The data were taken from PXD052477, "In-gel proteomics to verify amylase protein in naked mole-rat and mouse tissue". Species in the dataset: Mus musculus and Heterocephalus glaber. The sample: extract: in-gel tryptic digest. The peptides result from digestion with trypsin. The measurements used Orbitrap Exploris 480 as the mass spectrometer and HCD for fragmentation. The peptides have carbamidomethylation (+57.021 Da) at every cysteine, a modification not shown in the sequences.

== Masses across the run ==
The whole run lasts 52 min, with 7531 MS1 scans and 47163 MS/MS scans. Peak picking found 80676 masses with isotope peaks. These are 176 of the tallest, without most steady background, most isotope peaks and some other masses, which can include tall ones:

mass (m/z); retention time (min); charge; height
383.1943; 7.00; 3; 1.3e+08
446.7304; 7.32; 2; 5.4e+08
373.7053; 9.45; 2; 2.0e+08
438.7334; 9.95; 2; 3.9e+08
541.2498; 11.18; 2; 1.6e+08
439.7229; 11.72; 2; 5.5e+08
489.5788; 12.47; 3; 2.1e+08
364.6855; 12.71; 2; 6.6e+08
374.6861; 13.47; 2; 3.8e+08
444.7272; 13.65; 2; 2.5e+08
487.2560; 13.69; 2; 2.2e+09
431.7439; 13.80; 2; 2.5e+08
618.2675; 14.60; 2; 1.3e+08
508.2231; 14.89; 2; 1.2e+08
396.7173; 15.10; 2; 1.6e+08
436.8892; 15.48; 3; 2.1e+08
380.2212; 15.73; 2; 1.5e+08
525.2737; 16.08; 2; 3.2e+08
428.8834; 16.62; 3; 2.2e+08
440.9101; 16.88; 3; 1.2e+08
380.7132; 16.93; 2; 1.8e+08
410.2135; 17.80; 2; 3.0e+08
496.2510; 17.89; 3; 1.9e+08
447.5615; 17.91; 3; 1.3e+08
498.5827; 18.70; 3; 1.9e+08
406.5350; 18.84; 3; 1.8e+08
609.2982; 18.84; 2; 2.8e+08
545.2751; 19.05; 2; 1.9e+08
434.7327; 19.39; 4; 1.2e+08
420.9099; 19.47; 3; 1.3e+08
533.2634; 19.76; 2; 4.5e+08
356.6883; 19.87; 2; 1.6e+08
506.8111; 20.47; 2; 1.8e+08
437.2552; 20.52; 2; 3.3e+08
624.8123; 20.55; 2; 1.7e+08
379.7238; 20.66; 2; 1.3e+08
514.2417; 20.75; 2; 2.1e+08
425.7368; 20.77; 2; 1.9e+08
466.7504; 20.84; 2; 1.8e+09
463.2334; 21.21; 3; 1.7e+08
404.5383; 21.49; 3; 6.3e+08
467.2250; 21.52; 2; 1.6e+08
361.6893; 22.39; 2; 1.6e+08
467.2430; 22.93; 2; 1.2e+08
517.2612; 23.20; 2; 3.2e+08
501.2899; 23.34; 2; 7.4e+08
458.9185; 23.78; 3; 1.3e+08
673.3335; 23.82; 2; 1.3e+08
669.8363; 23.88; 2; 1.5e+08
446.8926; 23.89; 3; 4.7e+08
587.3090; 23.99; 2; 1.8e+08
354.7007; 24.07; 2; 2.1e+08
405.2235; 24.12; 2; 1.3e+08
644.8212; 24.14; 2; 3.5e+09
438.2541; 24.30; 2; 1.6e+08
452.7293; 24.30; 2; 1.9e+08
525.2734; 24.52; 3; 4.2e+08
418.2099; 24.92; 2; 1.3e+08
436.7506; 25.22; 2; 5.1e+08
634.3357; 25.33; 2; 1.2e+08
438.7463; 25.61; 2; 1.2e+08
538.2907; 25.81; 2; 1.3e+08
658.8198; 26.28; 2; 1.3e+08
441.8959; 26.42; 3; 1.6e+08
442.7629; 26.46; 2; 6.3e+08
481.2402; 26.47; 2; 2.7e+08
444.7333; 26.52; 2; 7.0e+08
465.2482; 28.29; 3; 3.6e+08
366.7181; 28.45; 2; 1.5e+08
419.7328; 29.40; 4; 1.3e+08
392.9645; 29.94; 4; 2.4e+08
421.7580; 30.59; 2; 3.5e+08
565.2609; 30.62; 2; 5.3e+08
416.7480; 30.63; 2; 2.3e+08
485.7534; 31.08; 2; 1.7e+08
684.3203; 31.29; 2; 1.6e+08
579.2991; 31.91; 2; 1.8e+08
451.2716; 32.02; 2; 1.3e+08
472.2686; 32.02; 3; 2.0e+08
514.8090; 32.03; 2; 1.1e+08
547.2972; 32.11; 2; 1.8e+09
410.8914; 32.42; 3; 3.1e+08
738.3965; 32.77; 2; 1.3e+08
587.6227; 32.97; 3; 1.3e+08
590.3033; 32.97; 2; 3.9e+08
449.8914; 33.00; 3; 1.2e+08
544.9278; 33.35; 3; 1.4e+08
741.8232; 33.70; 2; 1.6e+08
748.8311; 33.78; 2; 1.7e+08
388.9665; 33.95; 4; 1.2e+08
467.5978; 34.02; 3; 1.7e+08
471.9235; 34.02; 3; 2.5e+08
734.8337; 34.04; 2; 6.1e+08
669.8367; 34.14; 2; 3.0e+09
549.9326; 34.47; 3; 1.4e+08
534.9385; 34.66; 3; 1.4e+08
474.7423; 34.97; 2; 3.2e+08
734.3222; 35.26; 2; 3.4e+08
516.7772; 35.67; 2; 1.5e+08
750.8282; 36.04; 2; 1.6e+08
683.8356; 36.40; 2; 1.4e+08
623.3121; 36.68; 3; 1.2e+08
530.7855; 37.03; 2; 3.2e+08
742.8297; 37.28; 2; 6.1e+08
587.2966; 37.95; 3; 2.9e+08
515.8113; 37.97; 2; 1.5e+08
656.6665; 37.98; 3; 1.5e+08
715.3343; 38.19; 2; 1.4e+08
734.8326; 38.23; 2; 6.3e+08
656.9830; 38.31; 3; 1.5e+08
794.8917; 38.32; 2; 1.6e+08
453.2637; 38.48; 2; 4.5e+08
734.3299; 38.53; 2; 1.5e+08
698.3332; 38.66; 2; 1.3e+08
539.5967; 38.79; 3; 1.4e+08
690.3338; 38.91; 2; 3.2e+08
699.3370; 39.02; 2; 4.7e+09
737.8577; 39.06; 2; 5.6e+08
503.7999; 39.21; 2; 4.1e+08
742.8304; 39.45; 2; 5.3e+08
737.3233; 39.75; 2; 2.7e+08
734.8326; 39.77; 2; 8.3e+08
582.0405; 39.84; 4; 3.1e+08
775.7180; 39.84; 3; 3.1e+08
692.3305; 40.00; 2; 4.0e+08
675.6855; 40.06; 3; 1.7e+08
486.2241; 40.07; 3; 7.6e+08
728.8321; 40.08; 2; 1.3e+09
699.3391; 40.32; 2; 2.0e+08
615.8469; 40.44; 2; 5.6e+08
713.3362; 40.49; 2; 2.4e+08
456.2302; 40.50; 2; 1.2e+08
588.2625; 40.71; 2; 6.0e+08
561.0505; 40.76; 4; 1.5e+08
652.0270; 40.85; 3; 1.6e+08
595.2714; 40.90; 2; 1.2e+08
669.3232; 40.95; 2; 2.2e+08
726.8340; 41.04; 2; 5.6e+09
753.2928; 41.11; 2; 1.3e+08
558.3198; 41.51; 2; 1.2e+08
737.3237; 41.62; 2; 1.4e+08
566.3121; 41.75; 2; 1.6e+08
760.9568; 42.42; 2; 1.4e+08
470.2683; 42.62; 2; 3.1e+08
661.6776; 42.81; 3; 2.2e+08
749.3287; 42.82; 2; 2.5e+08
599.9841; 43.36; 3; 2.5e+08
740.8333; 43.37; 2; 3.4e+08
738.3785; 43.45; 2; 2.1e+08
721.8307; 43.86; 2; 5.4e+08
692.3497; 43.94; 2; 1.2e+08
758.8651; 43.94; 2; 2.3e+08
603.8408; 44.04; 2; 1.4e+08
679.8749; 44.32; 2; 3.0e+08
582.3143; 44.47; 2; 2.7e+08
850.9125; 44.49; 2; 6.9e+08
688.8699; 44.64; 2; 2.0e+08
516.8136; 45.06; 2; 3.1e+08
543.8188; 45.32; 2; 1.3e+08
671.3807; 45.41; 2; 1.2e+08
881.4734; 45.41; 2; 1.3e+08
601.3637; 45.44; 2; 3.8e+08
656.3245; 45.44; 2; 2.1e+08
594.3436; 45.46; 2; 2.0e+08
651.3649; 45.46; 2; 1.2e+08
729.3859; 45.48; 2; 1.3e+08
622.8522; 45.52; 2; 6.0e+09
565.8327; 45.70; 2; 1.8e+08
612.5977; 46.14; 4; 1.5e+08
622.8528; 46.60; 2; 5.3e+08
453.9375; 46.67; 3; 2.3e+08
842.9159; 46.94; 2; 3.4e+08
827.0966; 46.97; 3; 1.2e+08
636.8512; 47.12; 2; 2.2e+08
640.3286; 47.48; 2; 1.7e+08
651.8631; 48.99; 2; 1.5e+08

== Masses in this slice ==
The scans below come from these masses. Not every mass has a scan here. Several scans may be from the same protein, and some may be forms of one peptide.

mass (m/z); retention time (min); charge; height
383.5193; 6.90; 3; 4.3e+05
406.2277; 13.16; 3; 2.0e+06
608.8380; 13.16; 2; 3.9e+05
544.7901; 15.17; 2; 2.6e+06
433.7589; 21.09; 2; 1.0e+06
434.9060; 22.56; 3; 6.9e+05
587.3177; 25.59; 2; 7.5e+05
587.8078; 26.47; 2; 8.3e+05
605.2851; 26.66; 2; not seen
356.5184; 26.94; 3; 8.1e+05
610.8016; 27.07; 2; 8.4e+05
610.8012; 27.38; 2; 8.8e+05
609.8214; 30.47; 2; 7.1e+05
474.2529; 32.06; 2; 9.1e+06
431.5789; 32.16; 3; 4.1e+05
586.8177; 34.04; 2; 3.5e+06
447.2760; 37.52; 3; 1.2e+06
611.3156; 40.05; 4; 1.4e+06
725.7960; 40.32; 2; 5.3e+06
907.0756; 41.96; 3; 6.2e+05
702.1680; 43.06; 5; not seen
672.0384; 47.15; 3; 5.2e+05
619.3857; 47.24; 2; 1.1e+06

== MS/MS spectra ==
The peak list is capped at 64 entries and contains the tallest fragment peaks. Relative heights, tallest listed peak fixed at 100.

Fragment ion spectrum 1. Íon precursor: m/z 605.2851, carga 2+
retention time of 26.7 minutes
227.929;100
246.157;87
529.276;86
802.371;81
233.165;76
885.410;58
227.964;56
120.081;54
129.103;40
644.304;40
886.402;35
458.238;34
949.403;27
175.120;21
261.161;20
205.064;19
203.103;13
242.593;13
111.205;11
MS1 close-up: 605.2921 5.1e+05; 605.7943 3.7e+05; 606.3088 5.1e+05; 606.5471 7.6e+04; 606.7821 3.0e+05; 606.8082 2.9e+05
Interpretation: FLM[+15.9949]GTDAPDAR, probability 0.99
Source protein: Sulfatase-modifying factor 2 isoform X1 (Sumf2, A0AAX6SQ04, Heterocephalus glaber)
What each peak is:
120.08: Imm-F
175.12: y1
205.06: int M[+15.9949]G
233.17: a2
246.16: y2
261.16: b2
458.24: y4
529.28: y5
644.30: y6
802.37: y8
885.41: y9-CH4SO
949.40: y9

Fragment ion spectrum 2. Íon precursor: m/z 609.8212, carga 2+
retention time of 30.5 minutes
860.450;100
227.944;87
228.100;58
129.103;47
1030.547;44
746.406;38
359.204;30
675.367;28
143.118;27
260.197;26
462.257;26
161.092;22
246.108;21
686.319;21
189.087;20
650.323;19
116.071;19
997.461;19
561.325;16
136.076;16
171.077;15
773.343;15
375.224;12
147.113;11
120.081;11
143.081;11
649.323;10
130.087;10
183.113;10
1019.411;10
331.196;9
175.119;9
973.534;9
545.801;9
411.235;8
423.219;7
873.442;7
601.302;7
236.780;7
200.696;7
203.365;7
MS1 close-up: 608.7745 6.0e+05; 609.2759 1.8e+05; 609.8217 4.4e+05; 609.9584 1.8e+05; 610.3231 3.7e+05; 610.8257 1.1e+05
Interpretation: STGINANVSDLK, probability 0.99
Source protein: Glycerophosphodiester phosphodiesterase domain-containing protein 1 (GDPD1, G5C892, Heterocephalus glaber)
What each peak is:
129.10: y1-H2O
130.09: y1-NH3
147.11: y1
161.09: a2
171.08: b2-H2O
189.09: b2
228.10: b3-H2O
246.11: b3
260.20: y2
375.22: y3
462.26: y4
561.33: y5
601.30: p-NH3 2+
675.37: y6
746.41: y7
860.45: y8
973.53: y9
1030.55: y10

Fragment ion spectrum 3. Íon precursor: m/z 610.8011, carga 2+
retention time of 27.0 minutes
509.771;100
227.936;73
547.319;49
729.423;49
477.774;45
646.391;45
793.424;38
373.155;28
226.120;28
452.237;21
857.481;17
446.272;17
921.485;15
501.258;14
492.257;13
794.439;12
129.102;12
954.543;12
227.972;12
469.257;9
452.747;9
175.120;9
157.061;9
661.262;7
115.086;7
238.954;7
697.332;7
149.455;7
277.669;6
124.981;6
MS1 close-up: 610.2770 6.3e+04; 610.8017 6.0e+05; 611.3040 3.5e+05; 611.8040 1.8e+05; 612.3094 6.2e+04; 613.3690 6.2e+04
Interpretation: SDPQM[+15.9949]VTSALR, probability 0.99
Source protein: Mannose-6-phosphate isomerase (Mpi, A0AAX6S968, Heterocephalus glaber)
What each peak is:
175.12: y1
226.12: int PQ
373.16: int PQM[+15.9949]
446.27: y4
452.24: y8-H2O 2+
477.77: y9-CH4SO 2+
501.26: y9-NH3 2+
509.77: y9 2+
547.32: y5
646.39: y6
729.42: y7-CH4SO
793.42: y7
857.48: y8-CH4SO
921.49: y8
954.54: y9-CH4SO

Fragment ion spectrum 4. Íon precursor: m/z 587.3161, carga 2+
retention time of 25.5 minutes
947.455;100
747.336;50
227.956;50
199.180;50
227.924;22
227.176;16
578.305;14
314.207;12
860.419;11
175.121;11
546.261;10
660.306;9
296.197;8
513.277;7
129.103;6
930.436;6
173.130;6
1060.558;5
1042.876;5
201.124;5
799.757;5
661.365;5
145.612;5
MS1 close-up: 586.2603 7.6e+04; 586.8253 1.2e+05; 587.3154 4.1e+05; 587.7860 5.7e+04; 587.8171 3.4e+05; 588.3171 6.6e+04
Interpretation: IISISNGGQER, probability 0.99
Source protein: Amine oxidase (MAOB, A0A0P6JED9, Heterocephalus glaber)
What each peak is:
173.13: int IS-CO
175.12: y1
199.18: a2
201.12: int IS
227.18: b2
296.20: b3-H2O
314.21: b3
546.26: y5
578.31: p-H2O 2+
660.31: y6
747.34: y7
860.42: y8
930.44: y9-NH3
947.46: y9

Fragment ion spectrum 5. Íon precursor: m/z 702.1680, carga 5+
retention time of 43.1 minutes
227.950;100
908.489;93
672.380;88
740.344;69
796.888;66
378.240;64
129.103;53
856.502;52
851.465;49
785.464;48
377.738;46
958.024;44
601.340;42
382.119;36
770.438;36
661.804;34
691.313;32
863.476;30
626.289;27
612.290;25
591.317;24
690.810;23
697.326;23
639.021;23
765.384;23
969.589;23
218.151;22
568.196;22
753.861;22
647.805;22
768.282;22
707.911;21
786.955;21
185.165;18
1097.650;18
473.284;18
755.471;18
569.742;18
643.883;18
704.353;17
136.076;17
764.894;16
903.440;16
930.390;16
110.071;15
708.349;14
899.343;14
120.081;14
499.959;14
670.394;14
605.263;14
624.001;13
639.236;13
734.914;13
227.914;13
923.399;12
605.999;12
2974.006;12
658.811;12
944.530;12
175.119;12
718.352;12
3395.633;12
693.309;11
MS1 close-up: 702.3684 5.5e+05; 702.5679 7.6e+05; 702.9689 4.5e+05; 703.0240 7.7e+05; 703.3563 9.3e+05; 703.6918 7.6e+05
Interpretation: VKLERPVVHIDQTGENVLVETLNHEM[+15.9949]YEAK, probability 0.90
Source protein: Amine oxidase (MAOB, A0A0P6JED9, Heterocephalus glaber)
What each peak is:
110.07: Imm-H
129.10: y1-H2O
136.08: Imm-Y
218.15: y2
606.00: b16 3+
626.29: y10 2+
639.02: b17 3+
643.88: b11 2+
658.81: y11-CH4SO 2+
690.81: y11 2+
691.31: y11 2+ M+1
707.91: b12 2+
708.35: y12-CH4SO 2+
740.34: y12 2+
786.96: b14 2+
796.89: y13 2+
851.47: b15 2+
903.44: y15 2+
908.49: b16 2+
923.40: y7
958.02: b17 2+

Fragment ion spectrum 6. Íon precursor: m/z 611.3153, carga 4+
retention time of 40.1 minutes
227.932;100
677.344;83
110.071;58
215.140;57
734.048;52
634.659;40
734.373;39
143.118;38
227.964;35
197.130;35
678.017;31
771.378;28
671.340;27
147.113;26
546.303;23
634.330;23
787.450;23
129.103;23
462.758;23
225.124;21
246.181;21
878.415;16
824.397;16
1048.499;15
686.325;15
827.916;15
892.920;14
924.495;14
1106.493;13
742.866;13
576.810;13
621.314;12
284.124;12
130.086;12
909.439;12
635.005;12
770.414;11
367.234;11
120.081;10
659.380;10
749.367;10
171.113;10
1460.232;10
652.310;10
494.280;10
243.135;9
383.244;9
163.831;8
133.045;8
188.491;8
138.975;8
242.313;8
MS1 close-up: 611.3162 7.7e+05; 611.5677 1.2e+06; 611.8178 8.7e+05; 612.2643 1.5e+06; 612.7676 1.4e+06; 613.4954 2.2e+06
Interpretation: ELGLETYRVNDVEHQIYHVK, probability 0.99
Source protein: Amine oxidase (MAOB, A0A0P6JED9, Heterocephalus glaber)
What each peak is:
110.07: Imm-H
129.10: y1-H2O
130.09: y1-NH3
143.12: int LG-CO
147.11: y1
171.11: int LG
215.14: a2
225.12: b2-H2O
243.14: b2
246.18: y2
383.24: y3
462.76: y7 2+
546.30: y4
576.81: y9 2+
634.33: y10 2+
659.38: y5
677.34: y16 3+
734.05: y18 3+
770.41: y6-NH3
787.45: y6
924.50: y7

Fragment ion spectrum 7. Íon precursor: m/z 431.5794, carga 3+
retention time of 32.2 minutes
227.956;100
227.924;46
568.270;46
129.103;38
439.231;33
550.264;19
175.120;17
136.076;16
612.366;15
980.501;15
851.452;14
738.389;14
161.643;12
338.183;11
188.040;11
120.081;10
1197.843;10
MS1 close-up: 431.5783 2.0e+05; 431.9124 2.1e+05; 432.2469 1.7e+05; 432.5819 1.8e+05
Interpretation: LAKELGLETYR, probability 0.99
Source protein: Amine oxidase (MAOB, A0A0P6JED9, Heterocephalus glaber)
What each peak is:
136.08: Imm-Y
175.12: y1
338.18: y2
439.23: y3
550.26: y4-H2O
568.27: y4
612.37: b6
738.39: y6
851.45: y7
980.50: y8

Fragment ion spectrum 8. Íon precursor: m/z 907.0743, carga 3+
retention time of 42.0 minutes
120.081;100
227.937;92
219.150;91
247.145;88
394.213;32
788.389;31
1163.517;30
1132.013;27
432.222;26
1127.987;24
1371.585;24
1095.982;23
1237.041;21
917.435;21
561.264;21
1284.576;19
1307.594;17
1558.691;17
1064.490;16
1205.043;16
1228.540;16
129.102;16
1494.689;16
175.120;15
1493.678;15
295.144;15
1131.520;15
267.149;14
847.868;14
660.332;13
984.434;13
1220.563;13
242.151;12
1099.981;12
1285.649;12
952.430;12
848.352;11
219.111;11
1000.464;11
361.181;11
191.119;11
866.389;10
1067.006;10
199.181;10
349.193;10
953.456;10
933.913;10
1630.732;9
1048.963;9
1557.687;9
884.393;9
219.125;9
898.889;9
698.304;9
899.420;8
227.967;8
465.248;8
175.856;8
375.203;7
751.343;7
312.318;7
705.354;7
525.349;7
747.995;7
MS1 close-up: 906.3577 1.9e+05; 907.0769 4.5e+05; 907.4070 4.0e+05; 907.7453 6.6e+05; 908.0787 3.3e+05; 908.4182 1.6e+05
Interpretation: VFFAGTETATHWSGYM[+15.9949]EGAVEAGER, probability 0.99
Source protein: Amine oxidase (MAOB, A0A0P6JED9, Heterocephalus glaber)
What each peak is:
120.08: Imm-F
175.12: y1
191.12: int FA-CO
219.11: int FA
219.15: a2
247.15: b2
267.15: int FF-CO
295.14: int FF
361.18: y3
394.21: b3
432.22: y4
465.25: b4
561.26: y5
660.33: y6
788.39: y8
847.87: y15 2+
899.42: y9-H2O
917.44: y9
933.91: y17 2+
952.43: y18-CH4SO 2+
984.43: y18 2+
1048.96: y19 2+
1127.99: y21 2+
1163.52: y22 2+
1205.04: y23-CH4SO 2+
1220.56: y12-CH4SO
1228.54: y23-NH3 2+
1237.04: y23 2+
1307.59: y13-CH4SO
1371.59: y13
1493.68: y14-CH4SO
1494.69: y14-CH4SO M+1
1557.69: y14
1558.69: y14 M+1
1630.73: y15-CH4SO

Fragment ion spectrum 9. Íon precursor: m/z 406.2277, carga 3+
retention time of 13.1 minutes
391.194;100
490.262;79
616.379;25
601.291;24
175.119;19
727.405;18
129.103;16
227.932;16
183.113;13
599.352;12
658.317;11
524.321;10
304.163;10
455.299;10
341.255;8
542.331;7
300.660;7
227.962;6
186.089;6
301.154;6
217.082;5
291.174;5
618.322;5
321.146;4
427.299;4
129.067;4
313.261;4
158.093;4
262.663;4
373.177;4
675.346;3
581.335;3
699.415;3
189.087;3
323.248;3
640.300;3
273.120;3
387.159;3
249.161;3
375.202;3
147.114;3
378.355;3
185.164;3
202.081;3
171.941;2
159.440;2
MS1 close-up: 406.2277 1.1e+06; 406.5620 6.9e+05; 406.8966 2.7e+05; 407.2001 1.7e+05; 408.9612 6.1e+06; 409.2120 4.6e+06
Interpretation: KIVGGSGQVSER, probability 0.99
Source protein: Amine oxidase (MAOB, A0A0P6JED9, Heterocephalus glaber)
What each peak is:
158.09: y1-NH3
175.12: y1
186.09: int GQ
189.09: int SE-CO
202.08: int GGS
217.08: int SE
262.66: b6-H2O 2+
273.12: int SGQ
291.17: b7-H2O 2+
300.66: y5-H2O 2+
301.15: y5-NH3 2+
304.16: y2
313.26: a3
323.25: b3-H2O
341.26: b3
391.19: y3
455.30: b5
490.26: y4
524.32: b6-H2O
542.33: b6
581.34: b7-H2O
599.35: b7
601.29: y5-NH3
618.32: y5
658.32: y6-NH3
675.35: y6
699.42: a8
727.41: b8

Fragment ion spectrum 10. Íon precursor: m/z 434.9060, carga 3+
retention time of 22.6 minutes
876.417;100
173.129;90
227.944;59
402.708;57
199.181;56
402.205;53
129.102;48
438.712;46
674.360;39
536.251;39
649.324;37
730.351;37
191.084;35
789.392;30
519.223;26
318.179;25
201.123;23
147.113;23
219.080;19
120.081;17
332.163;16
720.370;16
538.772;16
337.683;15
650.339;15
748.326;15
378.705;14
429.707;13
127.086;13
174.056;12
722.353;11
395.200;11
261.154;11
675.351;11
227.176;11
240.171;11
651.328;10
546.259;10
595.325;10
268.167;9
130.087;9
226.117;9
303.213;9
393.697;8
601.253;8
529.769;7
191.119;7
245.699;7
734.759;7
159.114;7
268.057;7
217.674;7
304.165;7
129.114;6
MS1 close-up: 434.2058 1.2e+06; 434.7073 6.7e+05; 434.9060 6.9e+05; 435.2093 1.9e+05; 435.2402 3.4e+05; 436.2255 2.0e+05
Against scan 4, the neutral mass is about 129.08 Da heavier. The peaks in common include that scan's b2. Moved by the same mass: scan 4's y6 to 789.39 (y7 here), y7 to 876.42 (y8 here).
Interpretation: IISISN[+0.9840]GGQERK, probability 0.99
Source protein: Amine oxidase (MAOB, A0A0P6JED9, Heterocephalus glaber)
What each peak is:
129.10: y1-H2O
129.11: Imm-R
130.09: y1-NH3
147.11: y1
199.18: a2
227.18: b2
303.21: y2
337.68: y6 2+
395.20: y7 2+
429.71: y8-H2O 2+
438.71: y8 2+
529.77: y10-H2O 2+
538.77: y10 2+
674.36: y6
789.39: y7
876.42: y8

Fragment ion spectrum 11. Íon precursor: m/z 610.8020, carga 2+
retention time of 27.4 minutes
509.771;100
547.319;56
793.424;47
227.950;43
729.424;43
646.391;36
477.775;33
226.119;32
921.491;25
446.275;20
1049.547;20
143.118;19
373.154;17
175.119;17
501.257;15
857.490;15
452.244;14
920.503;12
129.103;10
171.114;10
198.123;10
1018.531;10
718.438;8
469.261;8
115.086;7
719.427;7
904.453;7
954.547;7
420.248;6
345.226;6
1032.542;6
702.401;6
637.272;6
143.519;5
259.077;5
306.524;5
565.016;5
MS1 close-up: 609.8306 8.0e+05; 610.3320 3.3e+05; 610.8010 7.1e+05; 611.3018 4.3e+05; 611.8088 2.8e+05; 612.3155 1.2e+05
Same precursor as scan 3 and at about the same time. The peaks in common include scan 3's y1, y4, y5, y6, y7, y8 and y9 2+.
Interpretation: SDPQM[+15.9949]VTSALR, probability 0.99
Source protein: Mannose-6-phosphate isomerase (Mpi, A0AAX6S968, Heterocephalus glaber)
What each peak is:
175.12: y1
198.12: int PQ-CO
226.12: int PQ
373.15: int PQM[+15.9949]
446.28: y4
452.24: y8-H2O 2+
477.78: y9-CH4SO 2+
501.26: y9-NH3 2+
509.77: y9 2+
547.32: y5
646.39: y6
729.42: y7-CH4SO
793.42: y7
857.49: y8-CH4SO
904.45: y8-NH3
921.49: y8
1018.53: y9

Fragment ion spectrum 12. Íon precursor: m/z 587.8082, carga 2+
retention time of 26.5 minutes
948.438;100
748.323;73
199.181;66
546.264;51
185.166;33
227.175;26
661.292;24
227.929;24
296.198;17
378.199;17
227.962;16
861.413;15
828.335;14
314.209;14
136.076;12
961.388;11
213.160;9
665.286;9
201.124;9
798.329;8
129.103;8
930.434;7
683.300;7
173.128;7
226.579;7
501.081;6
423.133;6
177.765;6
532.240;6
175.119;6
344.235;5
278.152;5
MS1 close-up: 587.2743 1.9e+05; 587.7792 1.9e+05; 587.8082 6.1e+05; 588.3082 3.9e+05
Relative to scan 4, the neutral mass is about 0.98 Da heavier. The peaks in common include that scan's b2, b3, y1 and y5. Shifted by that mass: that scan's y6 to 661.29, y7 to 748.32, y8 to 861.41, y9 to 948.44.
Interpretation: IISISN[+0.9840]GGQER, probability 0.99
Source protein: Amine oxidase (MAOB, A0A0P6JED9, Heterocephalus glaber)
What each peak is:
173.13: int IS-CO
175.12: y1
199.18: a2
201.12: int IS
227.18: b2
296.20: b3-H2O
314.21: b3
546.26: y5
661.29: y6
748.32: y7
861.41: y8
930.43: y9-H2O
948.44: y9

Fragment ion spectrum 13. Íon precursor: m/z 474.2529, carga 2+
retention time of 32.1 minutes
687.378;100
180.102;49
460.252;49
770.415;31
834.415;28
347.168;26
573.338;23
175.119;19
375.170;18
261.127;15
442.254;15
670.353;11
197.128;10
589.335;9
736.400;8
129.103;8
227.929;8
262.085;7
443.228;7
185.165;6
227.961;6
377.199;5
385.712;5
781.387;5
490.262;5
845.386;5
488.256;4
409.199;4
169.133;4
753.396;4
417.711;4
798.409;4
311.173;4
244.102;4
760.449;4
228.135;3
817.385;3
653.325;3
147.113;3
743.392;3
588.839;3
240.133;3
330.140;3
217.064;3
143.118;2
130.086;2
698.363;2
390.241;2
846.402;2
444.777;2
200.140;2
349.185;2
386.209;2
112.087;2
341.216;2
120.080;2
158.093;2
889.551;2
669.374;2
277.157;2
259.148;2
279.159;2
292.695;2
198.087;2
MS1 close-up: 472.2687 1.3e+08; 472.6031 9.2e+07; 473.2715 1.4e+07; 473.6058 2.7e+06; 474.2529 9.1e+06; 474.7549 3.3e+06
Interpretation: IM[+15.9949]NLLGDR, probability 0.99
Source protein: Amine oxidase (MAOB, A0A0P6JED9, Heterocephalus glaber)
What each peak is:
112.09: Imm-R-NH3
158.09: y1-NH3
175.12: y1
197.13: b2-CH4SO
200.14: int NL-CO
228.14: int NL
261.13: b2
262.09: int M[+15.9949]N
311.17: b3-CH4SO
330.14: y3-NH3
347.17: y3
375.17: b3
385.71: y7-CH4SO 2+
409.20: y7-NH3 2+
417.71: y7 2+
442.25: p-CH4SO 2+
443.23: y4-NH3
460.25: y4
488.26: b4
573.34: y5
669.37: y6-H2O
670.35: y6-NH3
687.38: y6
770.42: y7-CH4SO
817.39: y7-NH3
834.42: y7

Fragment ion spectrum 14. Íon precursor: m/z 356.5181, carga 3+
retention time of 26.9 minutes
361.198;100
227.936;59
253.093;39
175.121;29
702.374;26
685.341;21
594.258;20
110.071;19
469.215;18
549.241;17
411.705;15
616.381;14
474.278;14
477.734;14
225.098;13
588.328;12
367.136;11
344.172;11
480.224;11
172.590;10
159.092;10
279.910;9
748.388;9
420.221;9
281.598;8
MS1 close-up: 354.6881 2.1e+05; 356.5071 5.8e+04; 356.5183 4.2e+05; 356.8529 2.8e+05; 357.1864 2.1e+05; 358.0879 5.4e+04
Interpretation: LDHNNLWR, probability 0.99
Source protein: Amine oxidase (MAOB, A0A0P6JED9, Heterocephalus glaber)
What each peak is:
110.07: Imm-H
159.09: Imm-W
172.59: y2-NH3 2+
175.12: y1
253.09: int DH
344.17: y2-NH3
361.20: y2
367.14: int DHN
411.71: y6-NH3 2+
420.22: y6 2+
469.22: y7-NH3 2+
477.73: y7 2+
480.22: b4
588.33: y4
685.34: y5-NH3
702.37: y5

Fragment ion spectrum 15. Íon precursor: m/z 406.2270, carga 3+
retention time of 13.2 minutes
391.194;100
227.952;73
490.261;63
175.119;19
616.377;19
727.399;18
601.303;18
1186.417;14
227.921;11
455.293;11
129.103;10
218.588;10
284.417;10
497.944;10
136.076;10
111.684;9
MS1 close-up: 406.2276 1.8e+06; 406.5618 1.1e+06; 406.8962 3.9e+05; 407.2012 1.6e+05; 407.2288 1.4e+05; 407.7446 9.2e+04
Same precursor as scan 9 and at about the same time. The peaks in common include that scan's b5, b8, y1, y3 and y4.
Interpretation: KIVGGSGQVSER, probability 0.90
Source protein: Amine oxidase (MAOB, A0A0P6JED9, Heterocephalus glaber)
What each peak is:
175.12: y1
391.19: y3
455.29: b5
490.26: y4
601.30: y5-NH3
727.40: b8

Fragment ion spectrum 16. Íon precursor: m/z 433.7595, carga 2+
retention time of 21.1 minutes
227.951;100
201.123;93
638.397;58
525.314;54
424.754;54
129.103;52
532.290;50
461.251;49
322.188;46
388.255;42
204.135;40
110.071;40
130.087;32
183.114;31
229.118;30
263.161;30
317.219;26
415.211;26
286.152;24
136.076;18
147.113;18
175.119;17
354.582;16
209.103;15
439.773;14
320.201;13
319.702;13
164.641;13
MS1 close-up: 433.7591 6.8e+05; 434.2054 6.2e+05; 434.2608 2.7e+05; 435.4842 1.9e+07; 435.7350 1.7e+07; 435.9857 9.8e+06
Interpretation: EVLHAIGK, probability 0.99
Source protein: Amine oxidase (MAOB, A0A0P6JED9, Heterocephalus glaber)
What each peak is:
110.07: Imm-H
129.10: y1-H2O
130.09: y1-NH3
147.11: y1
201.12: a2
204.14: y2
209.10: int HA
229.12: b2
263.16: y5 2+
317.22: y3
319.70: y6 2+
322.19: int LHA
388.26: y4
424.75: p-H2O 2+
461.25: b4-H2O
525.31: y5
532.29: b5-H2O
638.40: y6

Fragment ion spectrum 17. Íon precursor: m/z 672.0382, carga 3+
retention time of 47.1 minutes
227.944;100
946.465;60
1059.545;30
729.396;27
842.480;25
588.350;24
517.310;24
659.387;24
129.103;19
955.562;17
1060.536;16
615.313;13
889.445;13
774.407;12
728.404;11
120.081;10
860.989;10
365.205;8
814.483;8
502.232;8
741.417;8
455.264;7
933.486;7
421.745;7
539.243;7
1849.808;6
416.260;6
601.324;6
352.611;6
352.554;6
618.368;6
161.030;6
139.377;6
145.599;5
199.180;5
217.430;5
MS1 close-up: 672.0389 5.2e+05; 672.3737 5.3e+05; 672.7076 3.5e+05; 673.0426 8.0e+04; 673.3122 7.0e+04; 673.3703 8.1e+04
Interpretation: KVPEFQLLIGDDAATQLR, probability 0.99
Source protein: Mannose-6-phosphate isomerase (Mpi, A0AAX6S968, Heterocephalus glaber)
What each peak is:
120.08: Imm-F
365.21: b6 2+
416.26: y3
421.75: b7 2+
502.23: int PEFQ
517.31: y4
588.35: y5
601.32: b5
615.31: int PEFQL
659.39: y6
728.40: int PEFQLL
729.40: b6
774.41: y7
814.48: a7
842.48: b7
889.45: y8
946.47: y9
955.56: b8
1059.55: y10

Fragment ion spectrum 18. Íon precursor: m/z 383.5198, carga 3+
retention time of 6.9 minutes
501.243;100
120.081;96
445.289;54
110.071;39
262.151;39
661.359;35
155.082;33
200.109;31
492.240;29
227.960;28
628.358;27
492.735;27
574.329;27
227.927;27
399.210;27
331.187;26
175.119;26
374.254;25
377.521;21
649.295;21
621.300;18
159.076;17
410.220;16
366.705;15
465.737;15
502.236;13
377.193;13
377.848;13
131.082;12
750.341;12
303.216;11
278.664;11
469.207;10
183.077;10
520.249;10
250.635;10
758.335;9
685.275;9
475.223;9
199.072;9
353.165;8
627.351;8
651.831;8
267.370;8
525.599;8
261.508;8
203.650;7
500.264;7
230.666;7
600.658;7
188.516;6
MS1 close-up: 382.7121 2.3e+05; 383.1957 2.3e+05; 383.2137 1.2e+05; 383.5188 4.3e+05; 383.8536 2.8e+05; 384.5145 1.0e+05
Interpretation: FSREETHSR, probability 0.99
Source protein: Raftlin (Rftn1, A0AAX6RSZ5, Heterocephalus glaber)
What each peak is:
110.07: Imm-H
120.08: Imm-F
175.12: y1
200.11: y3 2+
250.64: y4 2+
262.15: y2
377.52: p-H2O 3+
377.85: p-NH3 3+
399.21: y3
492.24: y8-H2O 2+
501.24: y8 2+
502.24: b4-H2O
520.25: b4
621.30: a5
649.30: b5
750.34: b6
Probably co-isolated: QAESASEAAKR/3 at m/z 383.20, with y2 303.22, y3 374.25, y4 445.29, y5 574.33, y6 661.36

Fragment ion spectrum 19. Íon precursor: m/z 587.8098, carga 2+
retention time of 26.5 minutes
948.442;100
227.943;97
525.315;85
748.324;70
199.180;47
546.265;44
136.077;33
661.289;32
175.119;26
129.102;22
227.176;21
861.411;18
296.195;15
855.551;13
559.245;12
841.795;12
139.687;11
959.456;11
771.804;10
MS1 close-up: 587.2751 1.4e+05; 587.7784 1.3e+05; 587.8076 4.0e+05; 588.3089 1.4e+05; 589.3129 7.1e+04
The same precursor as scan 12 and at about the same time. The peaks in common include that scan's b2, y1, y5, y6, y7, y8 and y9.
Interpretation: IISISN[+0.9840]GGQER, probability 0.99
Source protein: Amine oxidase (MAOB, A0A0P6JED9, Heterocephalus glaber)
What each peak is:
175.12: y1
199.18: a2
227.18: b2
296.20: b3-H2O
546.27: y5
661.29: y6
748.32: y7
861.41: y8
948.44: y9

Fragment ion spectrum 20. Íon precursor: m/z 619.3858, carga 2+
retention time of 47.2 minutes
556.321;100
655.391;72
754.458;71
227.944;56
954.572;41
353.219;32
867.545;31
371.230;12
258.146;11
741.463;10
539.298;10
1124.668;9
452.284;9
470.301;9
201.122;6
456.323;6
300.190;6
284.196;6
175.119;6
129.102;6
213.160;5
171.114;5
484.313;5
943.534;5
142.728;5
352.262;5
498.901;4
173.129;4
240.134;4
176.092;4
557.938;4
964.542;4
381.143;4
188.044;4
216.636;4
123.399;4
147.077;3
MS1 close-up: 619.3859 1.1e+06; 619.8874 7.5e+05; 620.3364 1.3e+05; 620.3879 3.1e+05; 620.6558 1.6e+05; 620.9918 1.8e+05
Interpretation: LGLSLVVPGGGIR, probability 0.99
Source protein: Gamma-soluble NSF attachment protein (Napg, G5C069, Heterocephalus glaber)
What each peak is:
171.11: b2
173.13: int LS-CO
175.12: y1
201.12: int LS
213.16: int LV
240.13: int GLS-H2O
258.15: int GLS
284.20: b3
300.19: int SLV
353.22: b4-H2O
371.23: b4
456.32: a5
484.31: b5
539.30: y6-NH3
556.32: y6
655.39: y7
754.46: y8
867.55: y9
954.57: y10

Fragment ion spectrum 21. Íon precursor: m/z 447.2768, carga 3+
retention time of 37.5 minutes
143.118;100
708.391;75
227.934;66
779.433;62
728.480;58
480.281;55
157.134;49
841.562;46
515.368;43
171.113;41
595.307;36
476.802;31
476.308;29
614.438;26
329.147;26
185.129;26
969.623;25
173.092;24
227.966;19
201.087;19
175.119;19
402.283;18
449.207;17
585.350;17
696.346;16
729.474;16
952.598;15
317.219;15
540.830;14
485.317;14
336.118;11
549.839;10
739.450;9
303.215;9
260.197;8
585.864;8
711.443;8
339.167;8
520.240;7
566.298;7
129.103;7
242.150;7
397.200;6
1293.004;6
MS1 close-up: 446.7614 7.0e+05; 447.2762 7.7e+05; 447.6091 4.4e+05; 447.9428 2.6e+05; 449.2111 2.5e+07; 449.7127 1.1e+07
Interpretation: AVAEQLNVLVKR, probability 0.90
Source protein: Mannose-6-phosphate isomerase (Mpi, A0AAX6S968, Heterocephalus glaber)
What each peak is:
143.12: a2
171.11: b2
173.09: int AE-CO
175.12: y1
201.09: int AE
242.15: b3
303.22: y2
329.15: int AEQ
402.28: y3
476.80: y8-NH3 2+
485.32: y8 2+
515.37: y4
540.83: y9-H2O 2+
549.84: y9 2+
585.35: y10 2+
595.31: b6-NH3
614.44: y5
728.48: y6
841.56: y7
952.60: y8-NH3
969.62: y8
Probably co-isolated: LALDYGIK/2 at m/z 446.76, with b2 185.13, y2 260.20, y3 317.22, y4 480.28, y6 708.39, y7 779.43

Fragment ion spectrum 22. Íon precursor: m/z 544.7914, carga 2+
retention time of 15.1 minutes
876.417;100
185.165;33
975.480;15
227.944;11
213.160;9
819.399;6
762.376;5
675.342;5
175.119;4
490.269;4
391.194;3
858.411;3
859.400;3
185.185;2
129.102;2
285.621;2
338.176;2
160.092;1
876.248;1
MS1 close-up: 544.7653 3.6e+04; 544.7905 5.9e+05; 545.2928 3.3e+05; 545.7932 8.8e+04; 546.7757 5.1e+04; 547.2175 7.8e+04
Relative to scan 9, the neutral mass is about 128.09 Da lighter. Shared peaks include scan 9's y1, y3 and y6. Shifted by that mass: that scan's b3 to 213.16 (b2 here).
Interpretation: IVGGSGQVSER, probability 0.99
Source protein: Amine oxidase (MAOB, A0A0P6JED9, Heterocephalus glaber)
What each peak is:
175.12: y1
185.17: a2
213.16: b2
338.18: y6 2+
391.19: y3
675.34: y6
762.38: y7
819.40: y8
858.41: y9-H2O
859.40: y9-NH3
876.42: y9
975.48: y10

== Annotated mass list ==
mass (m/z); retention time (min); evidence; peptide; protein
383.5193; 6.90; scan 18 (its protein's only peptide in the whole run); FSREETHSR; Rftn1 (rests on one peptide)
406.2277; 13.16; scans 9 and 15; KIVGGSGQVSER; MAOB
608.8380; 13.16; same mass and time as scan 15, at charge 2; KIVGGSGQVSER; MAOB
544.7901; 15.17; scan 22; IVGGSGQVSER; MAOB
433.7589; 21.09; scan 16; EVLHAIGK; MAOB
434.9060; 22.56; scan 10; IISISN[+0.9840]GGQERK; MAOB
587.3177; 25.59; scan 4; IISISNGGQER; MAOB
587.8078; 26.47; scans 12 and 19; IISISN[+0.9840]GGQER; MAOB
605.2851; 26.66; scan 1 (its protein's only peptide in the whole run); FLM[+15.9949]GTDAPDAR; Sumf2 (rests on one peptide)
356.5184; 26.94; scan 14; LDHNNLWR; MAOB
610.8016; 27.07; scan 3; SDPQM[+15.9949]VTSALR; Mpi
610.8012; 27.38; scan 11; SDPQM[+15.9949]VTSALR; Mpi
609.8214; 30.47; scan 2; STGINANVSDLK; GDPD1
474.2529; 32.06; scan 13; IM[+15.9949]NLLGDR; MAOB
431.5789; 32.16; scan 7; LAKELGLETYR; MAOB
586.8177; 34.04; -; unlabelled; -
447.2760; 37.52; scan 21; AVAEQLNVLVKR; Mpi
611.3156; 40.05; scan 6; ELGLETYRVNDVEHQIYHVK; MAOB
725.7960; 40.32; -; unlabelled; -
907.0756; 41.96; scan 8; VFFAGTETATHWSGYM[+15.9949]EGAVEAGER; MAOB
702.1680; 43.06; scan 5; VKLERPVVHIDQTGENVLVETLNHEM[+15.9949]YEAK; MAOB
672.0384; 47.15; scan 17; KVPEFQLLIGDDAATQLR; Mpi
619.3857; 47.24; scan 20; LGLSLVVPGGGIR; Napg

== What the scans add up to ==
- Scans 3, 11, 17 and 21: 3 peptides of Mannose-6-phosphate isomerase (Mpi, A0AAX6S968, Heterocephalus glaber). These scans cover residues 211-228, 233-243 and 256-267 of its 476 residues.
- Scans 4, 5, 6, 7, 8, 9, 10, 12, 13, 14, 15, 16, 19 and 22: 11 peptides of Amine oxidase (MAOB, A0A0P6JED9, Heterocephalus glaber). These scans cover residues 71-93, 113-120, 198-258, 421-445 and 449-456 of its 520 residues.